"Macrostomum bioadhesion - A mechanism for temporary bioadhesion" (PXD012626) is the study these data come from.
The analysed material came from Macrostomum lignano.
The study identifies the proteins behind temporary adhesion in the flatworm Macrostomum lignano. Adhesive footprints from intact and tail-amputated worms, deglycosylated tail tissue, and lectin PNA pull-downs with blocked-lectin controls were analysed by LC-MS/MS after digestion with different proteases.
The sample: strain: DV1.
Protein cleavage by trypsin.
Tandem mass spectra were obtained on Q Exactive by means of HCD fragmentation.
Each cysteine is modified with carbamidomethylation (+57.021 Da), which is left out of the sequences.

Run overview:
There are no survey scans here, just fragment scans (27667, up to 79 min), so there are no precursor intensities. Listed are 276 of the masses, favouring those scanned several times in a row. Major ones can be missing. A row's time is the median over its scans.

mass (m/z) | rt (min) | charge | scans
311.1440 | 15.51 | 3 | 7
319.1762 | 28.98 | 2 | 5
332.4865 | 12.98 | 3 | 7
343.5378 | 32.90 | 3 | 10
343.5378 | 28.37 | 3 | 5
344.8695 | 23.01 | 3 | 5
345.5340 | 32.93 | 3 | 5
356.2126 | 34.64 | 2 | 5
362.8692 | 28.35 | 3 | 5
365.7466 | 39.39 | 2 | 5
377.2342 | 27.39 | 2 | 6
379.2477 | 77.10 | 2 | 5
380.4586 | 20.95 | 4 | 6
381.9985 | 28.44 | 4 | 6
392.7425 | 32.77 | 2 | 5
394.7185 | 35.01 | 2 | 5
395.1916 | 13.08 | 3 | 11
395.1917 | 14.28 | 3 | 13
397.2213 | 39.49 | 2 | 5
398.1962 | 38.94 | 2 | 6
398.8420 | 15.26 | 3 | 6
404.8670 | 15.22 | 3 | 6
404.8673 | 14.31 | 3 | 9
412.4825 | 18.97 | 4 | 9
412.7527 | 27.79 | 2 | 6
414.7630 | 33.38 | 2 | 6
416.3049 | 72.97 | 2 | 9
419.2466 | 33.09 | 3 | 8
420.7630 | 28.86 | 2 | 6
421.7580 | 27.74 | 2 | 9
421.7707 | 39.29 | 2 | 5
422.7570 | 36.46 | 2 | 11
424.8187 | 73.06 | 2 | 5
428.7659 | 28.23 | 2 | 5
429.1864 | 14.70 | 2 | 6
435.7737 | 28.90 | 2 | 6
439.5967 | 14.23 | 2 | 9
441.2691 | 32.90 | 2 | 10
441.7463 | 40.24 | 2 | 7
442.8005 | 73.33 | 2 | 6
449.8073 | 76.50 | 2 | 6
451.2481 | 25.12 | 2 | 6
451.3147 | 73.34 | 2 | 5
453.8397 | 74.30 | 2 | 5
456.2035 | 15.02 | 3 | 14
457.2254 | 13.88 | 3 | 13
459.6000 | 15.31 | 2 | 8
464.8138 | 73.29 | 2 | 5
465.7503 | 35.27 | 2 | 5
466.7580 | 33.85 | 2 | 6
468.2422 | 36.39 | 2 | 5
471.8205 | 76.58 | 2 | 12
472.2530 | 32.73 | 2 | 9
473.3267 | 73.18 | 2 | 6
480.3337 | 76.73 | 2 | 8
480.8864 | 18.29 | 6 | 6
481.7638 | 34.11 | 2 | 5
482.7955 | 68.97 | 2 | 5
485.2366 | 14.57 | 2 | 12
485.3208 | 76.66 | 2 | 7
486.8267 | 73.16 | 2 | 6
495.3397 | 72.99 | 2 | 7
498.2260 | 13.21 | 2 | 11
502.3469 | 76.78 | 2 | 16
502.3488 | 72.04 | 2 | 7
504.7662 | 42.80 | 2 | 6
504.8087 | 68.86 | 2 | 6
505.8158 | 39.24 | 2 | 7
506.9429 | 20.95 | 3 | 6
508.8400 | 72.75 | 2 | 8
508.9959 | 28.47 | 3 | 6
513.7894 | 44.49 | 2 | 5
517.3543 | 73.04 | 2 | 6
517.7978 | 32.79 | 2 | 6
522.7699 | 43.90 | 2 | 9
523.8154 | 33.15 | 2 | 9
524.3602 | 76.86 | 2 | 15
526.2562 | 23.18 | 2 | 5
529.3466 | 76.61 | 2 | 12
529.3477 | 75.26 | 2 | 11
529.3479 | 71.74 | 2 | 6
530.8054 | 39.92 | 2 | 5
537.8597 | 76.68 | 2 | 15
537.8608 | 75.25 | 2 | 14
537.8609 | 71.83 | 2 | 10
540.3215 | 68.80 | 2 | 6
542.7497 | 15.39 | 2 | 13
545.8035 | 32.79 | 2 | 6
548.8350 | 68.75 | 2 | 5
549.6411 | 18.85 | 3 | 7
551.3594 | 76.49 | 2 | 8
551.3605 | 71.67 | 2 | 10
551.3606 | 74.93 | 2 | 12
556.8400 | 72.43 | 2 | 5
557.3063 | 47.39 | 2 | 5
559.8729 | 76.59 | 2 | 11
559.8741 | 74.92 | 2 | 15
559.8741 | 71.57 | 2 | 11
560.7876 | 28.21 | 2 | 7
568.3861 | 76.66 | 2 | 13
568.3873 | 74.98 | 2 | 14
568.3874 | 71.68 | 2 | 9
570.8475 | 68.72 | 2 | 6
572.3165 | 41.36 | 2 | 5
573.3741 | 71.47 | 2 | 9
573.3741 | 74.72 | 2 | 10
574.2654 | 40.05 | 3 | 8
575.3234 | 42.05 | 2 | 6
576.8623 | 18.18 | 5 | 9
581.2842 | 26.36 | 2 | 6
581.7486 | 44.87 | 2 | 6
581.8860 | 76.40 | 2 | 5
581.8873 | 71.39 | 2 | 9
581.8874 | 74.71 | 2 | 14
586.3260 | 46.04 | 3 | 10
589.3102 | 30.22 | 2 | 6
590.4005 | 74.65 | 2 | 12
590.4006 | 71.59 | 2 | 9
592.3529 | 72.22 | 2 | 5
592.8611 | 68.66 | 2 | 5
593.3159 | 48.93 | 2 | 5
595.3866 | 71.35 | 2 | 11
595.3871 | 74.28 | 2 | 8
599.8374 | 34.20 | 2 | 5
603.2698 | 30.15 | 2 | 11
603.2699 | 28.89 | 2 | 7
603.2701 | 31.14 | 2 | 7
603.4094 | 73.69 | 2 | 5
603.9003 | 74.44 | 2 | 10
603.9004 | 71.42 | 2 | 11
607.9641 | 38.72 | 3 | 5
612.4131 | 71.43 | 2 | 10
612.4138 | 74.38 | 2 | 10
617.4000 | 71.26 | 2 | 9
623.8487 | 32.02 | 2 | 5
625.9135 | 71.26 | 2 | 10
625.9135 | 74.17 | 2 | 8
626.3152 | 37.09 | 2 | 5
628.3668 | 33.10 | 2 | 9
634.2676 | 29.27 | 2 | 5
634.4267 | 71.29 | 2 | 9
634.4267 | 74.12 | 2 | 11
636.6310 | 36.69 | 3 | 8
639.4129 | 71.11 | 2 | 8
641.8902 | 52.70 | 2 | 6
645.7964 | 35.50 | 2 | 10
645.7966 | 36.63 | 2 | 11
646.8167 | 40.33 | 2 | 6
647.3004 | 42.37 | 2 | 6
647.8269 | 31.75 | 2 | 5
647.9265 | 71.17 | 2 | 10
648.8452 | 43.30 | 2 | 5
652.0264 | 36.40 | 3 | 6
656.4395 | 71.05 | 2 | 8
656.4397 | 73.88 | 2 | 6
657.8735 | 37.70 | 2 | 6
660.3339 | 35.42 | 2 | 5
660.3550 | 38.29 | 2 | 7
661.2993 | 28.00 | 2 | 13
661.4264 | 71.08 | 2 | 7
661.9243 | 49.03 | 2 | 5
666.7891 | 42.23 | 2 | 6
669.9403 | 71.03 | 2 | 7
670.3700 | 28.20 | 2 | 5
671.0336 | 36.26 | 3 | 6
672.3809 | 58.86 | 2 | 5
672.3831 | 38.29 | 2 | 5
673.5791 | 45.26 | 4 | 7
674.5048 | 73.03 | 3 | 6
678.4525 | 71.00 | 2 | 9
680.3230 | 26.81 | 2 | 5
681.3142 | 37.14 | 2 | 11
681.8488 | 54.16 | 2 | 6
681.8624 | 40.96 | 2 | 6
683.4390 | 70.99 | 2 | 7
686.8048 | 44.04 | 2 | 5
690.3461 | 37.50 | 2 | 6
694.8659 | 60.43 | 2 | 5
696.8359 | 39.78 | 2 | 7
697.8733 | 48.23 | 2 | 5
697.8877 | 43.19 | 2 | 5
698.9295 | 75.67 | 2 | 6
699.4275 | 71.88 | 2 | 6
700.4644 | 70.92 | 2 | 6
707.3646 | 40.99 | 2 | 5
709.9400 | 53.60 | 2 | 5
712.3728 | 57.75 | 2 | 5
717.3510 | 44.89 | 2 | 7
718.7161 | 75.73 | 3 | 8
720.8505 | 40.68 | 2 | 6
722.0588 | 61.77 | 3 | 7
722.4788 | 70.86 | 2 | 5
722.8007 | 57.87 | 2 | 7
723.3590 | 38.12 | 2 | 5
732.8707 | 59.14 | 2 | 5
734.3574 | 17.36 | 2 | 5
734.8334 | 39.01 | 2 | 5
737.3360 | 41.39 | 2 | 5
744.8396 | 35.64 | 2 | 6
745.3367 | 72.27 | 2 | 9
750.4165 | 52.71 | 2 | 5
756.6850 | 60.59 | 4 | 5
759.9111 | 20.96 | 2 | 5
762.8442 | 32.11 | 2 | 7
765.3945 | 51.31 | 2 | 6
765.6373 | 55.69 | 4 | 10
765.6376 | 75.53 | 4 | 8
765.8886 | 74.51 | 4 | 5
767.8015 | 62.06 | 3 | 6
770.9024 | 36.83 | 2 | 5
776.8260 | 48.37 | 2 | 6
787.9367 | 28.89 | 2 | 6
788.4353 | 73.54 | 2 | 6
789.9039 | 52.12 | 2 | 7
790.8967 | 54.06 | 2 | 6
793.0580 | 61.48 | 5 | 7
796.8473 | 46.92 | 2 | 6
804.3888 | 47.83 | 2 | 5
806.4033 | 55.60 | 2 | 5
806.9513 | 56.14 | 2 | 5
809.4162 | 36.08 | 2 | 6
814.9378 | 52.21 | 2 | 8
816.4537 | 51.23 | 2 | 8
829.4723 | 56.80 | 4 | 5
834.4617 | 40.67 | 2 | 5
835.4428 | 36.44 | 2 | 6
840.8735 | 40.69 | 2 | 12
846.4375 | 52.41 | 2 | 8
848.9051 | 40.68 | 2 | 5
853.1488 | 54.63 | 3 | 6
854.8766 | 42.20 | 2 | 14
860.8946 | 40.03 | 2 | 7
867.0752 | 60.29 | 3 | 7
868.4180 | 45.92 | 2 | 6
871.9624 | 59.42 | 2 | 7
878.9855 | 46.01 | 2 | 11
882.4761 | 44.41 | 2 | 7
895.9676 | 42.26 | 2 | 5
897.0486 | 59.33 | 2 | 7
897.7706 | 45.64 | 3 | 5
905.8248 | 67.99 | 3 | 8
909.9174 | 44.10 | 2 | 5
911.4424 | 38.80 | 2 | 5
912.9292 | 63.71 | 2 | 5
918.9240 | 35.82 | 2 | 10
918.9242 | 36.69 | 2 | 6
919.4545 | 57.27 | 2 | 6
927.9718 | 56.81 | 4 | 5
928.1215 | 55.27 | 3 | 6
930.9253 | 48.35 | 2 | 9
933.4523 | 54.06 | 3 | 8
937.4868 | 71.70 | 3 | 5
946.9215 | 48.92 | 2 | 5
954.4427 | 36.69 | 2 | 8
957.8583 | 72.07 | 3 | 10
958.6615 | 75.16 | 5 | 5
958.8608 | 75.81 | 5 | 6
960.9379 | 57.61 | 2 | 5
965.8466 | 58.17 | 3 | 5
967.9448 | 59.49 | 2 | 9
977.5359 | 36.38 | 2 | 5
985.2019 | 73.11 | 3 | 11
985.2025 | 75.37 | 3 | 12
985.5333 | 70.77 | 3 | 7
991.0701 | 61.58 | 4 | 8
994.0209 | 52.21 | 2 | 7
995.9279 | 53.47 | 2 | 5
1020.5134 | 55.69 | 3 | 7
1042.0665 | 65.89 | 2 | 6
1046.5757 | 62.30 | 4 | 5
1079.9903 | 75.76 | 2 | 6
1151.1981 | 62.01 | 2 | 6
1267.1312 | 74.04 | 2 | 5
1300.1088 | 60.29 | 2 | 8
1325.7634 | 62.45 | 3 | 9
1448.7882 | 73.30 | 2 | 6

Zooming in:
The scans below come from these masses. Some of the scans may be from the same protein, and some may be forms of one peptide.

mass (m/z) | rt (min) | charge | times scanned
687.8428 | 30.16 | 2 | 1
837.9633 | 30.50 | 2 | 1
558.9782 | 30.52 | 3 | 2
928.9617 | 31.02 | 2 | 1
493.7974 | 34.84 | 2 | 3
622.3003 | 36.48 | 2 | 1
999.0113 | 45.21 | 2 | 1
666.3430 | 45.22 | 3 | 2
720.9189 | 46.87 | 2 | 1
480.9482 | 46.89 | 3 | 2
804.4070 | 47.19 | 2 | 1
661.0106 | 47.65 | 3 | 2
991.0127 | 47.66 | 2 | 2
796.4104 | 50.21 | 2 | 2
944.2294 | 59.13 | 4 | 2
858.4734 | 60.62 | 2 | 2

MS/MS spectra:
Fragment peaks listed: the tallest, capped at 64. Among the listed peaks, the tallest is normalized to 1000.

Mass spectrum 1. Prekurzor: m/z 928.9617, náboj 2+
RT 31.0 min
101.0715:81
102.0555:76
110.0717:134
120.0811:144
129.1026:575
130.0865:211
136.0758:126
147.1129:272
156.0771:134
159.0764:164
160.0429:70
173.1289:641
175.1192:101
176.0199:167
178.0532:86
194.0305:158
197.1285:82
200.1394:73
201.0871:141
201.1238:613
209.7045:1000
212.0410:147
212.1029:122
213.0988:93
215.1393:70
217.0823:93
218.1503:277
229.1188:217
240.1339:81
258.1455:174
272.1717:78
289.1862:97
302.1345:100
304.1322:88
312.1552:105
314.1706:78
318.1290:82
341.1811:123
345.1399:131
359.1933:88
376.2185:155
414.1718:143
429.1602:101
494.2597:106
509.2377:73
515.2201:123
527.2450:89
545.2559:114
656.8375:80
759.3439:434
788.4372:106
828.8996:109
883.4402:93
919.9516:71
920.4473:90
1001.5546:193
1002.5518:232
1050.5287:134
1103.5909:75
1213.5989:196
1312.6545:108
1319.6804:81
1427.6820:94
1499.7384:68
Best candidate: SLGTADVYFDRQQSAAK
ID confidence: 0.99
From: RRM domain-containing protein (BOX15_Mlig001018g11, A0A267GLZ9)
Annotation: 101.0715: Imm-Q, 120.0811: Imm-F, 129.1026: y1-H2O, 130.0865: y1-NH3, 136.0758: Imm-Y, 147.1129: y1, 159.0764: internal GT, 173.1289: a2, 200.1394: y2-H2O, 201.1238: b2, 218.1503: y2, 240.1339: b3-H2O, 258.1455: b3, 289.1862: y3, 341.1811: b4-H2O, 345.1399: internal GTAD, 359.1933: b4, 376.2185: y4, 527.2450: b6-H2O, 545.2559: b6, 656.8375: y11(2+), 788.4372: y7, 828.8996: y15(2+), 919.9516: p-H2O(2+), 920.4473: p-NH3(2+), 1050.5287: y9, 1213.5989: y10, 1312.6545: y11, 1427.6820: y12

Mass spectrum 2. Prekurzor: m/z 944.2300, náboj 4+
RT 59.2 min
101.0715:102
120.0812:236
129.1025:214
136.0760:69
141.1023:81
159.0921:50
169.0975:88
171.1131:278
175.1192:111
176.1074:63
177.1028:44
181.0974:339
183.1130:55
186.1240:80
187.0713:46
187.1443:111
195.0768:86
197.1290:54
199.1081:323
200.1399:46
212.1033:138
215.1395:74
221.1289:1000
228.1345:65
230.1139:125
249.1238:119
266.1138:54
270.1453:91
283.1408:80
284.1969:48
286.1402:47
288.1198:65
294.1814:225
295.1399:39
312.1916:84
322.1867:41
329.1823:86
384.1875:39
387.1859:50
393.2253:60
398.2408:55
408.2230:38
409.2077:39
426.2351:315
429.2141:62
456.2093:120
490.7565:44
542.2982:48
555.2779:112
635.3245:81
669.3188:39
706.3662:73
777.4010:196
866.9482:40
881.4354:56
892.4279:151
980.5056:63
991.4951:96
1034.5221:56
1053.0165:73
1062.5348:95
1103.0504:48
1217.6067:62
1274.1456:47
Best candidate: TFPTINPATGEVITQVAEGDKADIDKAVDAANQAFR
ID confidence: 0.90
From: aldehyde dehydrogenase (NAD(+)) (A0A1I8IYE2)
Annotation: 101.0715: Imm-Q, 120.0812: Imm-F, 175.1192: y1, 212.1033: internal ATG-H2O, 221.1289: a2, 230.1139: internal ATG, 249.1238: b2, 270.1453: internal PAT, 283.1408: internal NPA, 286.1402: internal GEV, 288.1198: internal TGE, 294.1814: internal PTI-H2O, 312.1916: internal PTI, 322.1867: y2, 329.1823: internal TIN, 384.1875: internal NPAT, 387.1859: internal TGEV, 393.2253: y3, 426.2351: internal PTIN, 429.2141: b4-H2O, 456.2093: internal PATGE, 542.2982: b5-H2O, 555.2779: internal PATGEV, 635.3245: y5, 706.3662: y6, 777.4010: y7, 866.9482: y16(2+), 892.4279: y8, 991.4951: y9, 1053.0165: y20(2+), 1062.5348: y10

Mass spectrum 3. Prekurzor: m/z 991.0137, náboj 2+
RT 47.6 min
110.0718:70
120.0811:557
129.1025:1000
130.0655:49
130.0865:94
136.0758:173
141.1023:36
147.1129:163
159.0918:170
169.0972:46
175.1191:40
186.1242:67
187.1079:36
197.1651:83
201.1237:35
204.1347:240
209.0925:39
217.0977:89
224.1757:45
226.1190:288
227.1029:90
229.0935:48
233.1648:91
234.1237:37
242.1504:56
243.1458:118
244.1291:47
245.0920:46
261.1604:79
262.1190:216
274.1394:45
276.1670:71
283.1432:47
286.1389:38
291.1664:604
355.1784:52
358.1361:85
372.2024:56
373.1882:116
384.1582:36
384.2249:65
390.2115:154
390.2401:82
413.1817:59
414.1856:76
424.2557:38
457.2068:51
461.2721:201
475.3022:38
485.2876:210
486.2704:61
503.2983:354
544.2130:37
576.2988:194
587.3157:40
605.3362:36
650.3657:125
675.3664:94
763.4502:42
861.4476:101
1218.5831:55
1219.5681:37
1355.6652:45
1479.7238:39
Best candidate: FNKLFINNEWVDAVSGK
ID confidence: 0.99
From: aldehyde dehydrogenase (NAD(+)) (A0A1I8IYE2)
Annotation: 120.0811: Imm-F, 129.1025: y1-H2O, 130.0865: y1-NH3, 147.1129: y1, 159.0918: Imm-W, 186.1242: y2-H2O, 187.1079: y2-NH3, 204.1347: y2, 226.1190: internal VSG-H2O, 229.0935: internal NN, 233.1648: internal LF-CO, 234.1237: a2, 243.1458: internal NK, 244.1291: internal VSG, 245.0920: b2-NH3, 261.1604: internal LF, 262.1190: b2, 274.1394: y3-NH3, 286.1389: internal VDA, 291.1664: y3, 358.1361: internal NNE, 372.2024: b3-H2O, 373.1882: b3-NH3, 390.2115: b3, 461.2721: y5, 475.3022: a4, 485.2876: b4-H2O, 486.2704: b4-NH3, 503.2983: b4, 544.2130: internal NNEW, 576.2988: y6, 650.3657: b5, 675.3664: y7, 763.4502: b6, 861.4476: y8, 1218.5831: y11

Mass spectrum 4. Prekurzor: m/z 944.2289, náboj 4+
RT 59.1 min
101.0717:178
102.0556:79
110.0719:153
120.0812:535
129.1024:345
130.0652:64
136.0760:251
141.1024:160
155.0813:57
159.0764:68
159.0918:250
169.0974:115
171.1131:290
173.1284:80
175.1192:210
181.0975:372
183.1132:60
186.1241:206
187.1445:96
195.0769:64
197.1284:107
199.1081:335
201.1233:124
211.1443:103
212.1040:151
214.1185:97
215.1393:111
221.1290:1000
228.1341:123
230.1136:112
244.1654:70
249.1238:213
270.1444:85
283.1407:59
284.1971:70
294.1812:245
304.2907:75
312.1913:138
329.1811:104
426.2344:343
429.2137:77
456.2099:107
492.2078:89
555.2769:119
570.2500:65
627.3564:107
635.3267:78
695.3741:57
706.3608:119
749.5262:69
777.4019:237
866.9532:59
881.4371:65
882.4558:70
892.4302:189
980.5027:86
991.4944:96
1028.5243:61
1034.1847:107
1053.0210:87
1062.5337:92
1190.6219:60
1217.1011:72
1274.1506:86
Same precursor as scan 2 and at about the same time. Shared peaks include scan 2's y5, y6, y7, y8, y9, y10, y16(2+) and y20(2+).
Best candidate: TFPTINPATGEVITQVAEGDKADIDKAVDAANQAFR
ID confidence: 0.90
From: aldehyde dehydrogenase (NAD(+)) (A0A1I8IYE2)
Annotation: 101.0717: Imm-Q, 102.0556: Imm-E, 120.0812: Imm-F, 175.1192: y1, 212.1040: internal ATG-H2O, 221.1290: a2, 230.1136: internal ATG, 249.1238: b2, 270.1444: internal PAT, 283.1407: internal NPA, 294.1812: internal PTI-H2O, 312.1913: internal PTI, 329.1811: internal TIN, 426.2344: internal PTIN, 429.2137: b4-H2O, 456.2099: internal PATGE, 555.2769: internal PATGEV, 635.3267: y5, 706.3608: y6, 777.4019: y7, 866.9532: y16(2+), 882.4558: y25(3+), 892.4302: y8, 991.4944: y9, 1034.1847: y30(3+), 1053.0210: y20(2+), 1062.5337: y10, 1190.6219: y11, 1217.1011: y23(2+)

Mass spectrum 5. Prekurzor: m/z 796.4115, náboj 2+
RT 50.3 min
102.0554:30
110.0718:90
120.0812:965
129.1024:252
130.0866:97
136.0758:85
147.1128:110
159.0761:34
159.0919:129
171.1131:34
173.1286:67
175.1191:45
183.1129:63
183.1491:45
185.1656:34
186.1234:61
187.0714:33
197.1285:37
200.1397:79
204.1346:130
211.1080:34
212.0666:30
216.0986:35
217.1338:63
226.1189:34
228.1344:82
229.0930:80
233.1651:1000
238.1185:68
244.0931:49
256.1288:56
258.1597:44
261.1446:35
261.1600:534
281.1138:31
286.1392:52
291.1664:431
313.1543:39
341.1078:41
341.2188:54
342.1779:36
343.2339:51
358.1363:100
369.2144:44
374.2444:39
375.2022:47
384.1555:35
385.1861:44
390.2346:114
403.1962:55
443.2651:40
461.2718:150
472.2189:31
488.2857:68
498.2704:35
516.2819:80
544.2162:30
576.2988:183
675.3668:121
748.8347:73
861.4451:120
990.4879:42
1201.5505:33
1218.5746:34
Compared with scan 3, the neutral mass is about 389.20 Da lighter. The peaks in common include scan 3's y1, y2, y3, y5, y6, y7, y8 and y11. Moved by the same mass: scan 3's b5 to 261.1600 (b2 here), b6 to 374.2444 (b3 here).
Best candidate: LFINNEWVDAVSGK
ID confidence: 0.99
From: aldehyde dehydrogenase (NAD(+)) (A0A1I8IYE2)
Annotation: 102.0554: Imm-E, 120.0812: Imm-F, 129.1024: y1-H2O, 130.0866: y1-NH3, 147.1128: y1, 159.0761: internal DA-CO, 159.0919: Imm-W, 171.1131: internal AV, 186.1234: y2-H2O, 187.0714: internal DA, 200.1397: internal IN-CO, 204.1346: y2, 216.0986: internal NE-CO, 228.1344: internal IN, 229.0930: internal NN, 233.1651: a2, 244.0931: internal NE, 261.1600: b2, 286.1392: internal VDA, 291.1664: y3, 342.1779: internal INN, 358.1363: internal NNE, 374.2444: b3, 375.2022: internal FIN, 390.2346: y4, 443.2651: y5-H2O, 461.2718: y5, 472.2189: internal WVDA, 488.2857: b4, 544.2162: internal NNEW, 576.2988: y6, 675.3668: y7, 861.4451: y8, 990.4879: y9, 1201.5505: y11-NH3, 1218.5746: y11

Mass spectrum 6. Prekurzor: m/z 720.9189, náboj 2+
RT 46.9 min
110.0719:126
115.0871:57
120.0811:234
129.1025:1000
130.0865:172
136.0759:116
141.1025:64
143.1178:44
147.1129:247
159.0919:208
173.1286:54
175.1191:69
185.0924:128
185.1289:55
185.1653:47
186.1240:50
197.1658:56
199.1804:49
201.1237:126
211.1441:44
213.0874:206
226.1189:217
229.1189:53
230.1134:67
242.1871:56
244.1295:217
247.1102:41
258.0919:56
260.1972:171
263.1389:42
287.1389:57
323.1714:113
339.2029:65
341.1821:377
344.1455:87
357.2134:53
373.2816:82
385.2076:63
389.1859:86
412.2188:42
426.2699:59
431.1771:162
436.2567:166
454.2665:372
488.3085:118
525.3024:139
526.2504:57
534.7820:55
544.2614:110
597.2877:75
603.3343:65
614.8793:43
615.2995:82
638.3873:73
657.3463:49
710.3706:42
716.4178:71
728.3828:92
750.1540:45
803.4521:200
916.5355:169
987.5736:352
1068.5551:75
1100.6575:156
Best candidate: PDKIALSLDDIIK
ID confidence: 0.99
From: RRM domain-containing protein (BOX15_Mlig001018g11, A0A267GLZ9)
Annotation: 129.1025: y1-H2O, 130.0865: y1-NH3, 147.1129: y1, 173.1286: internal LS-CO, 185.0924: a2, 185.1289: internal IA, 201.1237: internal LS, 213.0874: b2, 229.1189: internal LD, 242.1871: y2-H2O, 244.1295: internal DK, 260.1972: y2, 323.1714: b3-H2O, 341.1821: b3, 344.1455: internal LDD, 357.2134: internal DKI, 373.2816: y3, 426.2699: a4, 431.1771: internal SLDD, 436.2567: b4-H2O, 454.2665: b4, 488.3085: y4, 525.3024: b5, 534.7820: b10(2+), 603.3343: y5, 614.8793: y11(2+), 638.3873: b6, 716.4178: y6, 803.4521: y7, 916.5355: y8, 987.5736: y9, 1068.5551: b10, 1100.6575: y10

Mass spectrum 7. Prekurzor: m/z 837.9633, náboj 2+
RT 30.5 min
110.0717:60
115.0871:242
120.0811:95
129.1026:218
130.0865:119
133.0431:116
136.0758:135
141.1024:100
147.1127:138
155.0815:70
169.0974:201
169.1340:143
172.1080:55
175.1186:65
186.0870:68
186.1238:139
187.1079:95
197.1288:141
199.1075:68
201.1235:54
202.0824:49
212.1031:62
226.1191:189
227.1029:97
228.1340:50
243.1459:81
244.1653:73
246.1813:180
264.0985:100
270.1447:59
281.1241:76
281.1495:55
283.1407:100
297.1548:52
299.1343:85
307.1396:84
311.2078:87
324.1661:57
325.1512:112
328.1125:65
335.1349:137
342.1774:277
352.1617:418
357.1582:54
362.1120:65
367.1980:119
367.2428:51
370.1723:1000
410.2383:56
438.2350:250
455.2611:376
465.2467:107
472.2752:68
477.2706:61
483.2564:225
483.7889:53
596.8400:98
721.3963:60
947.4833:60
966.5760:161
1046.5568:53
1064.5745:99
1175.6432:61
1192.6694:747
Best candidate: SGGPAIPEPIRQPEVK
ID confidence: 0.99
From: aldehyde dehydrogenase (NAD(+)) (A0A1I8IYE2)
Annotation: 129.1026: y1-H2O, 130.0865: y1-NH3, 141.1024: internal PA-CO, 147.1127: y1, 155.0815: internal GP, 169.0974: internal PA, 199.1075: internal PE-CO, 202.0824: b3, 212.1031: internal GGP, 226.1191: internal QP, 227.1029: internal PE, 246.1813: y2, 281.1241: b4-H2O, 283.1407: internal GGPA, 299.1343: b4, 342.1774: a5, 352.1617: b5-H2O, 367.2428: internal PIR, 370.1723: b5, 455.2611: a6, 465.2467: b6-H2O, 472.2752: y4, 483.2564: b6, 483.7889: y8(2+), 596.8400: y10(2+), 721.3963: internal PEPIRQ, 966.5760: y8, 1175.6432: y10-NH3, 1192.6694: y10

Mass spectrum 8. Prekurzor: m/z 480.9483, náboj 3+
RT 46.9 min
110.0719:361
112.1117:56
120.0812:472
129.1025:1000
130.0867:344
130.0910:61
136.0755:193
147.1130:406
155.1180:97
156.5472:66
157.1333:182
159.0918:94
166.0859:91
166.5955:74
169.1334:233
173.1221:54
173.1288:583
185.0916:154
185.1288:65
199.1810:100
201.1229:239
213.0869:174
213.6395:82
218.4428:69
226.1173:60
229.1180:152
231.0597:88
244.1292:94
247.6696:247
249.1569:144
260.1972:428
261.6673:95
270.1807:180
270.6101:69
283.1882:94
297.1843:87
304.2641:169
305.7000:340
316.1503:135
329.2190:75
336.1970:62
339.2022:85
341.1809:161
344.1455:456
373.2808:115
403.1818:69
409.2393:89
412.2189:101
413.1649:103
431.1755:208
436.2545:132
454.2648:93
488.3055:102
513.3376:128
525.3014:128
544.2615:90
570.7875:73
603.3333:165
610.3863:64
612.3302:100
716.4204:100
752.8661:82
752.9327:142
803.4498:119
Same neutral mass as scan 6, in a different charge state and at about the same time. Shared peaks include scan 6's b5, y1, y2, y3, y4, y5, y6 and y7.
Best candidate: PDKIALSLDDIIK
ID confidence: 0.99
From: RRM domain-containing protein (BOX15_Mlig001018g11, A0A267GLZ9)
Annotation: 129.1025: y1-H2O, 130.0867: y1-NH3, 147.1130: y1, 185.0916: a2, 213.0869: b2, 260.1972: y2, 316.1503: internal SLD, 341.1809: b3, 344.1455: internal LDD, 373.2808: y3, 431.1755: internal SLDD, 436.2545: b4-H2O, 454.2648: b4, 488.3055: y4, 525.3014: b5, 603.3333: y5, 716.4204: y6, 803.4498: y7

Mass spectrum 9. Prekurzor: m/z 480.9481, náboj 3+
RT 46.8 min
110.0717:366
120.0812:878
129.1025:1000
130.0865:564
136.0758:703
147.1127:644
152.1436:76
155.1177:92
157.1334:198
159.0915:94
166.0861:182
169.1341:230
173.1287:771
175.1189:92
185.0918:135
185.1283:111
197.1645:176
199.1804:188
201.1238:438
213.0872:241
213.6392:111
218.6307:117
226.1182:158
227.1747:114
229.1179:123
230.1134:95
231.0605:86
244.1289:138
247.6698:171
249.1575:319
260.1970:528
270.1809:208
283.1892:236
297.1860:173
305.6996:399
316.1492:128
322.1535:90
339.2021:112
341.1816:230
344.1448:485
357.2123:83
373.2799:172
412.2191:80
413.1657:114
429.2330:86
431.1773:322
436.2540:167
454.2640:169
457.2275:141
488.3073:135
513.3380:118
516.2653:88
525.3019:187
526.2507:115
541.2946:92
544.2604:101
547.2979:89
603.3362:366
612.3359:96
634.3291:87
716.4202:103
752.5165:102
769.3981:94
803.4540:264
The same precursor as scan 8 and at about the same time. Shared peaks include scan 8's b5, y1, y2, y3, y4, y5, y6 and y7.
Best candidate: PDKIALSLDDIIK
ID confidence: 0.99
From: RRM domain-containing protein (BOX15_Mlig001018g11, A0A267GLZ9)
Annotation: 129.1025: y1-H2O, 130.0865: y1-NH3, 147.1127: y1, 185.0918: a2, 213.0872: b2, 218.6307: b4-H2O(2+), 260.1970: y2, 316.1492: internal SLD, 341.1816: b3, 344.1448: internal LDD, 357.2123: internal DKI, 373.2799: y3, 429.2330: internal LSLD, 431.1773: internal SLDD, 436.2540: b4-H2O, 454.2640: b4, 457.2275: internal LDDI, 488.3073: y4, 525.3019: b5, 603.3362: y5, 716.4202: y6, 803.4540: y7

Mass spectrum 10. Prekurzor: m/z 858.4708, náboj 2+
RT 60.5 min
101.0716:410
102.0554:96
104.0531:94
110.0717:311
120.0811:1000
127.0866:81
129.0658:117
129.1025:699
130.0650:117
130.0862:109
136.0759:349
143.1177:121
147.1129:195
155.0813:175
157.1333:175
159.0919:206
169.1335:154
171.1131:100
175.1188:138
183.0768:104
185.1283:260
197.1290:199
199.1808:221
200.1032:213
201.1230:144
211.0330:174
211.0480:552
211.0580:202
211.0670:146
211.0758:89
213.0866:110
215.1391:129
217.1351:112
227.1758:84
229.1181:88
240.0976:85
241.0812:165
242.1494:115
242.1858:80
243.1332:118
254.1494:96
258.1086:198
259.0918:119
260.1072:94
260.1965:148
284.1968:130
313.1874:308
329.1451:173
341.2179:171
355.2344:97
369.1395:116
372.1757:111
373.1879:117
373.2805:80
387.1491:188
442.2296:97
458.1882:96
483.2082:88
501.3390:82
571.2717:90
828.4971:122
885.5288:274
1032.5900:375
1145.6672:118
Best candidate: IAQEEIFGPVMQILK
ID confidence: 0.99
From: a variant or close relative of aldehyde dehydrogenase (NAD(+)) (A0A1I8IYE2)
Annotation: 101.0716: Imm-Q, 102.0554: Imm-E, 104.0531: Imm-M, 120.0811: Imm-F, 129.1025: y1-H2O, 130.0862: y1-NH3, 147.1129: y1, 157.1333: a2, 185.1283: b2, 242.1858: y2-H2O, 254.1494: internal GPV, 260.1965: y2, 313.1874: b3, 329.1451: internal AQE, 355.2344: internal QIL, 369.1395: internal QEE-H2O, 372.1757: internal EEI, 373.1879: internal MQI, 373.2805: y3, 387.1491: internal QEE, 442.2296: b4, 458.1882: internal AQEE, 501.3390: y4, 571.2717: b5, 828.4971: y7, 885.5288: y8, 1032.5900: y9, 1145.6672: y10

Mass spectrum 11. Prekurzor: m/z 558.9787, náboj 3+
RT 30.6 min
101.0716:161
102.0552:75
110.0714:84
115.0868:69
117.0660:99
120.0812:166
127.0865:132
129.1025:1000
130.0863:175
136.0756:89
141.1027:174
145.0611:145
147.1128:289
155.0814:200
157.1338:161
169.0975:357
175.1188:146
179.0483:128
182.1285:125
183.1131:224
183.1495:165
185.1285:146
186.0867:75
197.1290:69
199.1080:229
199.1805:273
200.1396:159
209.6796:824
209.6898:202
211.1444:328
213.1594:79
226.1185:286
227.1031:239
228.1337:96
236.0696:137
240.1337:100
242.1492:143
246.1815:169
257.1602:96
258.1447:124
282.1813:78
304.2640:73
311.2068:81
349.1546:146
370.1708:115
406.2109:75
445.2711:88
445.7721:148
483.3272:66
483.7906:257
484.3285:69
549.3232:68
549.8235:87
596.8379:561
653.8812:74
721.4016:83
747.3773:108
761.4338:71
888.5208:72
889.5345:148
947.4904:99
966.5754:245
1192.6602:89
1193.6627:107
The same neutral mass as scan 7, in a different charge state and at about the same time. Shared peaks include scan 7's b5, y1, y2, y8, y8(2+), y10 and y10(2+).
Best candidate: SGGPAIPEPIRQPEVK
ID confidence: 0.90
From: aldehyde dehydrogenase (NAD(+)) (A0A1I8IYE2)
Annotation: 101.0716: Imm-Q, 102.0552: Imm-E, 117.0660: a2, 129.1025: y1-H2O, 130.0863: y1-NH3, 145.0611: b2, 147.1128: y1, 246.1815: y2, 370.1708: b5, 483.7906: y8(2+), 596.8379: y10(2+), 966.5754: y8, 1192.6602: y10, 1193.6627: y10 iso1

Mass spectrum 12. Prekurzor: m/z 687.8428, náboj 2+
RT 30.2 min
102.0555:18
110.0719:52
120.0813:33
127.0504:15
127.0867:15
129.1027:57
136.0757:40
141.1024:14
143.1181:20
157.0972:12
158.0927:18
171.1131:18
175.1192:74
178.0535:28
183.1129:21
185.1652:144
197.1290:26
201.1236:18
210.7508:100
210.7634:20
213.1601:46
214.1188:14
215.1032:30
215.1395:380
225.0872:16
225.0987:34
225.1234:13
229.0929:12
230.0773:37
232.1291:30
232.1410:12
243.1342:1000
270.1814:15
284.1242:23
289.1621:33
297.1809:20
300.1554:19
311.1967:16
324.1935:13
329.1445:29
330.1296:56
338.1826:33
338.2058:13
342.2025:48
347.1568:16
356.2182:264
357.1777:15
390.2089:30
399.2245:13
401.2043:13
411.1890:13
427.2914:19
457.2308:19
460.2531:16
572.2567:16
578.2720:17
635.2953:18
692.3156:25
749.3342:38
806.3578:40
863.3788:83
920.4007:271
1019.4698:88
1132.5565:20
Best candidate: IELVGGGGGGGMTGGR
ID confidence: 0.99
From: RRM domain-containing protein (BOX15_Mlig001018g11, A0A267GLZ9)
Annotation: 102.0555: Imm-E, 129.1027: internal VG-CO, 157.0972: internal VG, 158.0927: y1-NH3, 175.1192: y1, 185.1652: internal LV-CO, 213.1601: internal LV, 214.1188: internal VGG, 215.1395: a2, 225.1234: b2-H2O, 229.0929: internal GGGG, 232.1410: y2, 243.1342: b2, 270.1814: internal LVG, 289.1621: y3, 324.1935: internal ELV-H2O, 338.2058: b3-H2O, 342.2025: internal ELV, 356.2182: b3, 390.2089: y4, 399.2245: internal ELVG, 578.2720: y6, 635.2953: y7, 692.3156: y8, 749.3342: y9, 806.3578: y10, 863.3788: y11, 920.4007: y12, 1019.4698: y13, 1132.5565: y14

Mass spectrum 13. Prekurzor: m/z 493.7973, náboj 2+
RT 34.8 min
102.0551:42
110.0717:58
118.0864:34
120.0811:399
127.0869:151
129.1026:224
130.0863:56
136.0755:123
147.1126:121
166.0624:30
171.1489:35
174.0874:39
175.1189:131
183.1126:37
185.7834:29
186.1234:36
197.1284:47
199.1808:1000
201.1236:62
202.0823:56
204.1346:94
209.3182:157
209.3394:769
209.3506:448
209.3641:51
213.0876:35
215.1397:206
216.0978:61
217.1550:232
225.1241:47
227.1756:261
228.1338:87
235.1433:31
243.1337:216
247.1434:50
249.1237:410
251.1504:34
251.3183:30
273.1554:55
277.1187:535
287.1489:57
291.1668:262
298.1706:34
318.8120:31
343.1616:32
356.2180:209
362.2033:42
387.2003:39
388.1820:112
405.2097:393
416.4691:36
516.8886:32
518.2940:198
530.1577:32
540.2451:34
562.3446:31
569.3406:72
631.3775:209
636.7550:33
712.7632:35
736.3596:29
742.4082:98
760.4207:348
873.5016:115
Best candidate: ILELINSGK
ID confidence: 0.99
From: a variant or close relative of aldehyde dehydrogenase (NAD(+)) (A0A1I8IYE2)
Annotation: 102.0551: Imm-E, 129.1026: y1-H2O, 130.0863: y1-NH3, 147.1126: y1, 186.1234: y2-H2O, 199.1808: a2, 204.1346: y2, 227.1756: b2, 273.1554: y3-H2O, 291.1668: y3, 356.2180: b3, 387.2003: y4-H2O, 388.1820: y4-NH3, 405.2097: y4, 518.2940: y5, 631.3775: y6, 742.4082: y7-H2O, 760.4207: y7, 873.5016: y8

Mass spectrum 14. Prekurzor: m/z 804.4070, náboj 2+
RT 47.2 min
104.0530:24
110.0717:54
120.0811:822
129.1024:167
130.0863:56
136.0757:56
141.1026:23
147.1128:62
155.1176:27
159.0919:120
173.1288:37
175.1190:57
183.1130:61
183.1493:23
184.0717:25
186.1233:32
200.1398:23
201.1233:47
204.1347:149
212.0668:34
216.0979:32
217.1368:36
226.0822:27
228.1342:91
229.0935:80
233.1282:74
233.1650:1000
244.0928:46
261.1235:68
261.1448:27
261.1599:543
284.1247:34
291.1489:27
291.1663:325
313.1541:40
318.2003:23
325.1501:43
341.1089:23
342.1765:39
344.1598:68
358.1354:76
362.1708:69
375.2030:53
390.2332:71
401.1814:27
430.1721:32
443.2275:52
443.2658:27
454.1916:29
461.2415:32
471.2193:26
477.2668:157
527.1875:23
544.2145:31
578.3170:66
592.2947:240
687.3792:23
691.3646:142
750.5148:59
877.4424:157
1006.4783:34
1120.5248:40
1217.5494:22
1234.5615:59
Best candidate: LFINNEWVDSVSGK
ID confidence: 0.99
From: a variant or close relative of aldehyde dehydrogenase (NAD(+)) (A0A1I8IYE2)
Annotation: 120.0811: Imm-F, 129.1024: y1-H2O, 130.0863: y1-NH3, 147.1128: y1, 159.0919: Imm-W, 186.1233: y2-H2O, 200.1398: internal IN-CO, 204.1347: y2, 216.0979: internal NE-CO, 226.0822: internal NE-H2O, 228.1342: internal IN, 229.0935: internal NN, 233.1650: a2, 244.0928: internal NE, 261.1599: b2, 291.1663: y3, 342.1765: internal INN, 358.1354: internal NNE, 375.2030: internal FIN, 390.2332: y4, 401.1814: internal WVD, 430.1721: internal NEW, 471.2193: internal INNE, 477.2668: y5, 544.2145: internal NNEW, 592.2947: y6, 691.3646: y7, 877.4424: y8, 1006.4783: y9, 1120.5248: y10, 1217.5494: y11-NH3, 1234.5615: y11

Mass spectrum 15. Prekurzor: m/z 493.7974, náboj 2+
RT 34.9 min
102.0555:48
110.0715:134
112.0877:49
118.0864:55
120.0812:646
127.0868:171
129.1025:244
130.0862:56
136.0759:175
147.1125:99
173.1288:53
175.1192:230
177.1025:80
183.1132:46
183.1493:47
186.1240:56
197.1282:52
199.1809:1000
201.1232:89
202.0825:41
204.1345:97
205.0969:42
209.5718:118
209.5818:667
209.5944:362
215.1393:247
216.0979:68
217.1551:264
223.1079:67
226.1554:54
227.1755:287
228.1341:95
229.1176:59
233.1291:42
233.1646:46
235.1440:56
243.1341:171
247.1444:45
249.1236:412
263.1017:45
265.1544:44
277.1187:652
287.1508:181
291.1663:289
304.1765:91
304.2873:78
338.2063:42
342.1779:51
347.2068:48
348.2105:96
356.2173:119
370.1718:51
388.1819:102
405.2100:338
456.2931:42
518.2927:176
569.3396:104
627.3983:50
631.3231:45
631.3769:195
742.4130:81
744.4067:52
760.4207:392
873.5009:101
Same precursor as scan 13 and at about the same time. Recurring here: that scan's y1, y2, y3, y4, y5, y6, y7 and y8.
Best candidate: ILELINSGK
ID confidence: 0.99
From: a variant or close relative of aldehyde dehydrogenase (NAD(+)) (A0A1I8IYE2)
Annotation: 102.0555: Imm-E, 129.1025: y1-H2O, 130.0862: y1-NH3, 147.1125: y1, 186.1240: y2-H2O, 199.1809: a2, 204.1345: y2, 227.1755: b2, 291.1663: y3, 338.2063: b3-H2O, 356.2173: b3, 388.1819: y4-NH3, 405.2100: y4, 518.2927: y5, 631.3769: y6, 742.4130: y7-H2O, 760.4207: y7, 873.5009: y8

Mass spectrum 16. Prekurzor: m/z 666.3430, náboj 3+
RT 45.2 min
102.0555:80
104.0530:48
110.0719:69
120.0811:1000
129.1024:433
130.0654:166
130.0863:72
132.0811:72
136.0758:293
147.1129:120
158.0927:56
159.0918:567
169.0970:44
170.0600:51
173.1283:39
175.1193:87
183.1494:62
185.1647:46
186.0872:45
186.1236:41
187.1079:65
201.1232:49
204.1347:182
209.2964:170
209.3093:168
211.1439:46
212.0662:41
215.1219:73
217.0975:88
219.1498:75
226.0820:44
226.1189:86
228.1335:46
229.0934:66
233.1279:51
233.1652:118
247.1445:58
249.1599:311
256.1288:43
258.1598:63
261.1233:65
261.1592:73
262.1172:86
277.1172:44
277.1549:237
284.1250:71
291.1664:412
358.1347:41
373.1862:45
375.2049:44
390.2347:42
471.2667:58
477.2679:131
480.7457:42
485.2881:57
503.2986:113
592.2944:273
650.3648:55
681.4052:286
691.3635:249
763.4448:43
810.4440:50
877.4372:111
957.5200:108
Against scan 14, the neutral mass is about 389.21 Da heavier. The peaks in common include scan 14's y1, y2, y3, y4, y5, y6, y7 and y8. Shifted by that mass: that scan's b2 to 650.3648 (b5 here).
Best candidate: FNKLFINNEWVDSVSGK
ID confidence: 0.99
From: a variant or close relative of aldehyde dehydrogenase (NAD(+)) (A0A1I8IYE2)
Annotation: 102.0555: Imm-E, 120.0811: Imm-F, 129.1024: y1-H2O, 130.0863: y1-NH3, 147.1129: y1, 159.0918: Imm-W, 186.1236: y2-H2O, 187.1079: y2-NH3, 204.1347: y2, 228.1335: internal IN, 229.0934: internal NN, 233.1652: internal LF-CO, 261.1592: internal LF, 262.1172: b2, 291.1664: y3, 358.1347: internal NNE, 373.1862: b3-NH3, 375.2049: internal FIN, 390.2347: y4, 477.2679: y5, 485.2881: b4-H2O, 503.2986: b4, 592.2944: y6, 650.3648: b5, 691.3635: y7, 763.4448: b6, 877.4372: y8

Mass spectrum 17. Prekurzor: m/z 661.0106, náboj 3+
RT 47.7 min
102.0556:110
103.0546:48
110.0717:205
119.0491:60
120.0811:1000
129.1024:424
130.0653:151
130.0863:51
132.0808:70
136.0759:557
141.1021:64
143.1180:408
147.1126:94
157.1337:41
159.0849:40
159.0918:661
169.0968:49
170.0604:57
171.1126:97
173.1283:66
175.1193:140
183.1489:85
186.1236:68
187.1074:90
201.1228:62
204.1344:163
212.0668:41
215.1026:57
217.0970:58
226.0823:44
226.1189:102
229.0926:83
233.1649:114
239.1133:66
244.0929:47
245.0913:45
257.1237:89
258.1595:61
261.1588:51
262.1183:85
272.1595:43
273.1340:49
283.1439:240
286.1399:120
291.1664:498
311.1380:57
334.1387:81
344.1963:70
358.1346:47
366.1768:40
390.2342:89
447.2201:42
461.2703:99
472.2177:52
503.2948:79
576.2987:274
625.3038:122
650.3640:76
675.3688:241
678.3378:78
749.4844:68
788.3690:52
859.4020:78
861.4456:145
Same neutral mass as scan 3, at another charge and at about the same time. Shared peaks include scan 3's b5, y1, y2, y3, y5, y6, y7 and y8.
Best candidate: FNKLFINNEWVDAVSGK
ID confidence: 0.99
From: aldehyde dehydrogenase (NAD(+)) (A0A1I8IYE2)
Annotation: 102.0556: Imm-E, 120.0811: Imm-F, 129.1024: y1-H2O, 130.0863: y1-NH3, 143.1180: internal AV-CO, 147.1126: y1, 159.0918: Imm-W, 171.1126: internal AV, 186.1236: y2-H2O, 187.1074: y2-NH3, 204.1344: y2, 215.1026: internal VD, 226.0823: internal NE-H2O, 229.0926: internal NN, 233.1649: internal LF-CO, 244.0929: internal NE, 245.0913: b2-NH3, 261.1588: internal LF, 262.1183: b2, 286.1399: internal VDA, 291.1664: y3, 358.1346: internal NNE, 390.2342: y4, 461.2703: y5, 472.2177: internal WVDA, 503.2948: b4, 576.2987: y6, 650.3640: b5, 675.3688: y7, 861.4456: y8

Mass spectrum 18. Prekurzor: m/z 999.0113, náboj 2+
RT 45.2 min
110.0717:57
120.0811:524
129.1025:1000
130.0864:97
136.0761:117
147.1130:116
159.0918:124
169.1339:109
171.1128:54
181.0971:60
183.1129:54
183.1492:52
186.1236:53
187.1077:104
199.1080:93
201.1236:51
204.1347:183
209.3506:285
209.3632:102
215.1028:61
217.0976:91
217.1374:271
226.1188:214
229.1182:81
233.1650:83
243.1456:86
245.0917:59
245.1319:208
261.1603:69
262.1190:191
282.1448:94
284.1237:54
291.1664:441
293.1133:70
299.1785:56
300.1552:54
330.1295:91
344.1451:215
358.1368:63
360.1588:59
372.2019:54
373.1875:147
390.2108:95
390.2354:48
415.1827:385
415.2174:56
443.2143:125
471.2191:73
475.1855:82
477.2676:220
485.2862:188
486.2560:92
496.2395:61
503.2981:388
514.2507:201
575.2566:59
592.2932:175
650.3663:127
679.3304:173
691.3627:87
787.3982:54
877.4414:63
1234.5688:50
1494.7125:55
Same neutral mass as scan 16, at another charge and at about the same time. Recurring here: that scan's y1, y2, y3, y4, y5, y6, y7 and y8.
Best candidate: FNKLFINNEWVDSVSGK
ID confidence: 0.99
From: a variant or close relative of aldehyde dehydrogenase (NAD(+)) (A0A1I8IYE2)
Annotation: 120.0811: Imm-F, 129.1025: y1-H2O, 130.0864: y1-NH3, 147.1130: y1, 159.0918: Imm-W, 186.1236: y2-H2O, 187.1077: y2-NH3, 204.1347: y2, 215.1028: internal VD, 233.1650: internal LF-CO, 243.1456: internal NK, 245.0917: b2-NH3, 261.1603: internal LF, 262.1190: b2, 291.1664: y3, 358.1368: internal NNE, 372.2019: b3-H2O, 373.1875: b3-NH3, 390.2108: b3, 390.2354: y4, 471.2191: internal INNE, 477.2676: y5, 485.2862: b4-H2O, 503.2981: b4, 592.2932: y6, 650.3663: b5, 691.3627: y7, 877.4414: y8, 1234.5688: y11, 1494.7125: y13

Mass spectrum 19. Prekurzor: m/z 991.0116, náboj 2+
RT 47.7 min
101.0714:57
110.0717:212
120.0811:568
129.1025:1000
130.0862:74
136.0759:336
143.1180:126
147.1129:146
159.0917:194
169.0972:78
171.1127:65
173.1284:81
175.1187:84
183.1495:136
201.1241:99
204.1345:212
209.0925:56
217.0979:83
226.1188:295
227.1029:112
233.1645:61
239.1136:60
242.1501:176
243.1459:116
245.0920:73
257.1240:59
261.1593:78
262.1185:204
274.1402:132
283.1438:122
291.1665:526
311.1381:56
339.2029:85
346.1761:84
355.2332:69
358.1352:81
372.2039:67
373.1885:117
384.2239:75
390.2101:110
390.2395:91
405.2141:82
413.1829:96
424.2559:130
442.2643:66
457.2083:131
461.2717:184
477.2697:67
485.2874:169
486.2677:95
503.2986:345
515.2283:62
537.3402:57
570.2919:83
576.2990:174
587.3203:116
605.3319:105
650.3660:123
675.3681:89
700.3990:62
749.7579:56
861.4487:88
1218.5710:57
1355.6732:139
Same neutral mass as scan 17, in a different charge state and at about the same time. The peaks in common include that scan's y1, y2, y3, y4, y5, y6, y7 and y8.
Best candidate: FNKLFINNEWVDAVSGK
ID confidence: 0.99
From: aldehyde dehydrogenase (NAD(+)) (A0A1I8IYE2)
Annotation: 120.0811: Imm-F, 129.1025: y1-H2O, 130.0862: y1-NH3, 143.1180: internal AV-CO, 147.1129: y1, 159.0917: Imm-W, 171.1127: internal AV, 204.1345: y2, 233.1645: internal LF-CO, 243.1459: internal NK, 245.0920: b2-NH3, 261.1593: internal LF, 262.1185: b2, 274.1402: y3-NH3, 291.1665: y3, 358.1352: internal NNE, 372.2039: b3-H2O, 373.1885: b3-NH3, 390.2101: b3, 390.2395: y4, 461.2717: y5, 485.2874: b4-H2O, 486.2677: b4-NH3, 503.2986: b4, 576.2990: y6, 650.3660: b5, 675.3681: y7, 861.4487: y8, 1218.5710: y11

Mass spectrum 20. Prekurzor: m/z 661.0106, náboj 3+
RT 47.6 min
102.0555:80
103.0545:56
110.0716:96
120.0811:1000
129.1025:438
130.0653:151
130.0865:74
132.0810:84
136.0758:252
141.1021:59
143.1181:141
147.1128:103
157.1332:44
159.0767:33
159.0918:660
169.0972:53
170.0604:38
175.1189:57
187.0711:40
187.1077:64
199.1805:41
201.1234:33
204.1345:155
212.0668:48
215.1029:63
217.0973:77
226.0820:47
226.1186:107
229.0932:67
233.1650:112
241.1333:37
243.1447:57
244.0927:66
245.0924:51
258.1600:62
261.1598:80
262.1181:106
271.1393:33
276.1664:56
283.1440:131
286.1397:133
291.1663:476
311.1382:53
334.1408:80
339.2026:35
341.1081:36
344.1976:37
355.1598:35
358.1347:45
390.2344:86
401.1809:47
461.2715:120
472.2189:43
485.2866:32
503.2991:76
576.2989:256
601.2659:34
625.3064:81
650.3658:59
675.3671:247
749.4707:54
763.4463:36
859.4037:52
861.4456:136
The same precursor as scan 17 and at about the same time. Recurring here: that scan's y1, y2, y3, y4, y5, y6, y7 and y8.
Best candidate: FNKLFINNEWVDAVSGK
ID confidence: 0.99
From: aldehyde dehydrogenase (NAD(+)) (A0A1I8IYE2)
Annotation: 102.0555: Imm-E, 120.0811: Imm-F, 129.1025: y1-H2O, 130.0865: y1-NH3, 147.1128: y1, 159.0767: internal DA-CO, 159.0918: Imm-W, 187.0711: internal DA, 187.1077: y2-NH3, 204.1345: y2, 215.1029: internal VD, 226.0820: internal NE-H2O, 229.0932: internal NN, 233.1650: internal LF-CO, 243.1447: b4-H2O(2+), 244.0927: internal NE, 245.0924: b2-NH3, 261.1598: internal LF, 262.1181: b2, 286.1397: internal VDA, 291.1663: y3, 358.1347: internal NNE, 390.2344: y4, 401.1809: internal WVD, 461.2715: y5, 472.2189: internal WVDA, 485.2866: b4-H2O, 503.2991: b4, 576.2989: y6, 650.3658: b5, 675.3671: y7, 763.4463: b6, 861.4456: y8

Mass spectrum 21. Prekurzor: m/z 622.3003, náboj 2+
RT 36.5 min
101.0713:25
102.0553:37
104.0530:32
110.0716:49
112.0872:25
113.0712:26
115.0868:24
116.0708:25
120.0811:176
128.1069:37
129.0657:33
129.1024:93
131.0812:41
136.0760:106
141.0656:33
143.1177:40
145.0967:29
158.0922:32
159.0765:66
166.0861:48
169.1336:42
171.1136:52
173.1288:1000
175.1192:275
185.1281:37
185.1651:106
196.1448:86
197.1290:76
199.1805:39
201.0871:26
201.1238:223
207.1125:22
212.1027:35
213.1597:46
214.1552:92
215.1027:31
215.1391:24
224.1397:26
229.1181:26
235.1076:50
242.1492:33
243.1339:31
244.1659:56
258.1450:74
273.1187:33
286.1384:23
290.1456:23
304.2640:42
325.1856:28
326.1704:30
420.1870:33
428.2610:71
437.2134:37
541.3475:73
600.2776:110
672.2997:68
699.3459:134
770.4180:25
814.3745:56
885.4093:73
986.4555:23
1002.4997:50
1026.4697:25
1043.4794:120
Compared with scan 1, the neutral mass is about 613.32 Da lighter. Recurring here: that scan's b2 and b3. Moved by the same mass: that scan's y7 to 175.1192 (y1 here), y9 to 437.2134 (y3 here), y10 to 600.2776 (y4 here), y11 to 699.3459 (y5 here), y12 to 814.3745 (y6 here).
Best candidate: SLGTADVYFDR
ID confidence: 0.99
From: RRM domain-containing protein (BOX15_Mlig001018g11, A0A267GLZ9)
Annotation: 112.0872: Imm-R-NH3, 120.0811: Imm-F, 131.0812: internal GT-CO, 136.0760: Imm-Y, 141.0656: internal GT-H2O, 143.1177: internal LG-CO, 158.0922: y1-NH3, 159.0765: internal GT, 171.1136: internal LG, 173.1288: a2, 175.1192: y1, 201.1238: b2, 215.1027: internal DV, 258.1450: b3, 273.1187: y2-NH3, 286.1384: internal ADV, 290.1456: y2, 420.1870: y3-NH3, 437.2134: y3, 600.2776: y4, 699.3459: y5, 814.3745: y6, 885.4093: y7, 986.4555: y8, 1043.4794: y9

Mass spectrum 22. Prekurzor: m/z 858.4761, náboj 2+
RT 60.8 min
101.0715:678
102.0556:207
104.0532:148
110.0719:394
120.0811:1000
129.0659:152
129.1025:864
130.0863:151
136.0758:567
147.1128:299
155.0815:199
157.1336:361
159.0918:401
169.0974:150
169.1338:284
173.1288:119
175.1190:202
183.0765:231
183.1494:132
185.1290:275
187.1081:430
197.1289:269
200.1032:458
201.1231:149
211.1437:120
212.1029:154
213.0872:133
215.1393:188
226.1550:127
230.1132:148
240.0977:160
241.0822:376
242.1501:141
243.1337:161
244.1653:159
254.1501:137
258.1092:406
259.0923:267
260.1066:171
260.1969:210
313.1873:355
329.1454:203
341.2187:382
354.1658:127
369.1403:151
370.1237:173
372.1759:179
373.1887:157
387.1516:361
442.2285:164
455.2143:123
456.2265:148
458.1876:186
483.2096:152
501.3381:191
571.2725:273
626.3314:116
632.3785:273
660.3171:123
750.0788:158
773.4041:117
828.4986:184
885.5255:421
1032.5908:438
The same precursor as scan 10 and at about the same time. Shared peaks include that scan's b4, b5, y1, y2, y4, y7, y8 and y9.
Best candidate: IAQEEIFGPVMQILK
ID confidence: 0.99
From: a variant or close relative of aldehyde dehydrogenase (NAD(+)) (A0A1I8IYE2)
Annotation: 101.0715: Imm-Q, 102.0556: Imm-E, 104.0532: Imm-M, 120.0811: Imm-F, 129.1025: y1-H2O, 130.0863: y1-NH3, 147.1128: y1, 157.1336: a2, 185.1290: b2, 254.1501: internal GPV, 260.1969: y2, 313.1873: b3, 329.1454: internal AQE, 354.1658: internal EEI-H2O, 369.1403: internal QEE-H2O, 372.1759: internal EEI, 373.1887: internal MQI, 387.1516: internal QEE, 442.2285: b4, 456.2265: internal PVMQ, 458.1876: internal AQEE, 501.3381: y4, 571.2725: b5, 632.3785: y5, 828.4986: y7, 885.5255: y8, 1032.5908: y9

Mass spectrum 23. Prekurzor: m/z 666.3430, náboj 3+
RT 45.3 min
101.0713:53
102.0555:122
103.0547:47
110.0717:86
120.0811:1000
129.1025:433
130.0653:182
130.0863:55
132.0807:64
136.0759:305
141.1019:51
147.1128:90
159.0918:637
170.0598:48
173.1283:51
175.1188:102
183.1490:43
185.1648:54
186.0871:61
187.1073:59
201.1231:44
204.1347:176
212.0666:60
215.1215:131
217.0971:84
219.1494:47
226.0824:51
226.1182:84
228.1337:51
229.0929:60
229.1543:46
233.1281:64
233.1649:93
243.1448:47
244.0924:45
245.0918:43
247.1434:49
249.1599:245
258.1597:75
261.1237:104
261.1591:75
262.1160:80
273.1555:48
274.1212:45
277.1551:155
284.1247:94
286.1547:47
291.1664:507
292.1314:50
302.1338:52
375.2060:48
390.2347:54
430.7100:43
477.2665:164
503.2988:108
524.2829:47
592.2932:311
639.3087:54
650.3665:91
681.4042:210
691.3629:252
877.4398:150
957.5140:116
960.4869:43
The same precursor as scan 16 and at about the same time. Shared peaks include that scan's y1, y2, y3, y4, y5, y6, y7 and y8.
Best candidate: FNKLFINNEWVDSVSGK
ID confidence: 0.99
From: a variant or close relative of aldehyde dehydrogenase (NAD(+)) (A0A1I8IYE2)
Annotation: 102.0555: Imm-E, 120.0811: Imm-F, 129.1025: y1-H2O, 130.0863: y1-NH3, 147.1128: y1, 159.0918: Imm-W, 187.1073: y2-NH3, 204.1347: y2, 226.0824: internal NE-H2O, 228.1337: internal IN, 229.0929: internal NN, 233.1649: internal LF-CO, 243.1448: b4-H2O(2+), 244.0924: internal NE, 245.0918: b2-NH3, 258.1597: internal WV-CO, 261.1591: internal LF, 262.1160: b2, 273.1555: y3-H2O, 284.1247: internal VDS-H2O, 286.1547: internal WV, 291.1664: y3, 302.1338: internal VDS, 390.2347: y4, 430.7100: y8-NH3(2+), 477.2665: y5, 503.2988: b4, 592.2932: y6, 650.3665: b5, 691.3629: y7, 877.4398: y8

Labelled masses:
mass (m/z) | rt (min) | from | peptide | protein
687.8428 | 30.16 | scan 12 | IELVGGGGGGGMTGGR | RRM domain-containing protein (A0A267GLZ9)
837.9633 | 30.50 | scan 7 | SGGPAIPEPIRQPEVK | aldehyde dehydrogenase (NAD(+)) (A0A1I8IYE2)
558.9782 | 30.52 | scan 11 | SGGPAIPEPIRQPEVK | aldehyde dehydrogenase (NAD(+)) (A0A1I8IYE2)
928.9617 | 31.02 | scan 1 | SLGTADVYFDRQQSAAK | RRM domain-containing protein (A0A267GLZ9)
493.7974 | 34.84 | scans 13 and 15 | ILELINSGK | a variant or close relative of aldehyde dehydrogenase (NAD(+)) (A0A1I8IYE2)
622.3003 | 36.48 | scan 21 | SLGTADVYFDR | RRM domain-containing protein (A0A267GLZ9)
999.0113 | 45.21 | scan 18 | FNKLFINNEWVDSVSGK | a variant or close relative of aldehyde dehydrogenase (NAD(+)) (A0A1I8IYE2)
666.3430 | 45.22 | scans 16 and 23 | FNKLFINNEWVDSVSGK | a variant or close relative of aldehyde dehydrogenase (NAD(+)) (A0A1I8IYE2)
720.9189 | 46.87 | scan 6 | PDKIALSLDDIIK | RRM domain-containing protein (A0A267GLZ9)
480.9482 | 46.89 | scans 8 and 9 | PDKIALSLDDIIK | RRM domain-containing protein (A0A267GLZ9)
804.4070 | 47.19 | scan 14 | LFINNEWVDSVSGK | a variant or close relative of aldehyde dehydrogenase (NAD(+)) (A0A1I8IYE2)
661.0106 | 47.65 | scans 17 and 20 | FNKLFINNEWVDAVSGK | aldehyde dehydrogenase (NAD(+)) (A0A1I8IYE2)
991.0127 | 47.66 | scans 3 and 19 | FNKLFINNEWVDAVSGK | aldehyde dehydrogenase (NAD(+)) (A0A1I8IYE2)
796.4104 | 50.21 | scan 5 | LFINNEWVDAVSGK | aldehyde dehydrogenase (NAD(+)) (A0A1I8IYE2)
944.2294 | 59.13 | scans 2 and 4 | TFPTINPATGEVITQVAEGDKADIDKAVDAANQAFR | aldehyde dehydrogenase (NAD(+)) (A0A1I8IYE2)
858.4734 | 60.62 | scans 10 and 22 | IAQEEIFGPVMQILK | a variant or close relative of aldehyde dehydrogenase (NAD(+)) (A0A1I8IYE2)

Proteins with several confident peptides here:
- Scans 1, 6, 8, 9, 12 and 21: 4 peptides of RRM domain-containing protein (BOX15_Mlig001018g11, A0A267GLZ9). These scans cover residues 2-14, 114-130 and 147-162 of its 237 residues.
- Scans 2, 3, 4, 5, 7, 10, 11, 13, 14, 15, 16, 17, 18, 19, 20, 22 and 23: 8 peptides of aldehyde dehydrogenase (NAD(+)) (A0A1I8IYE2) or of its close relatives.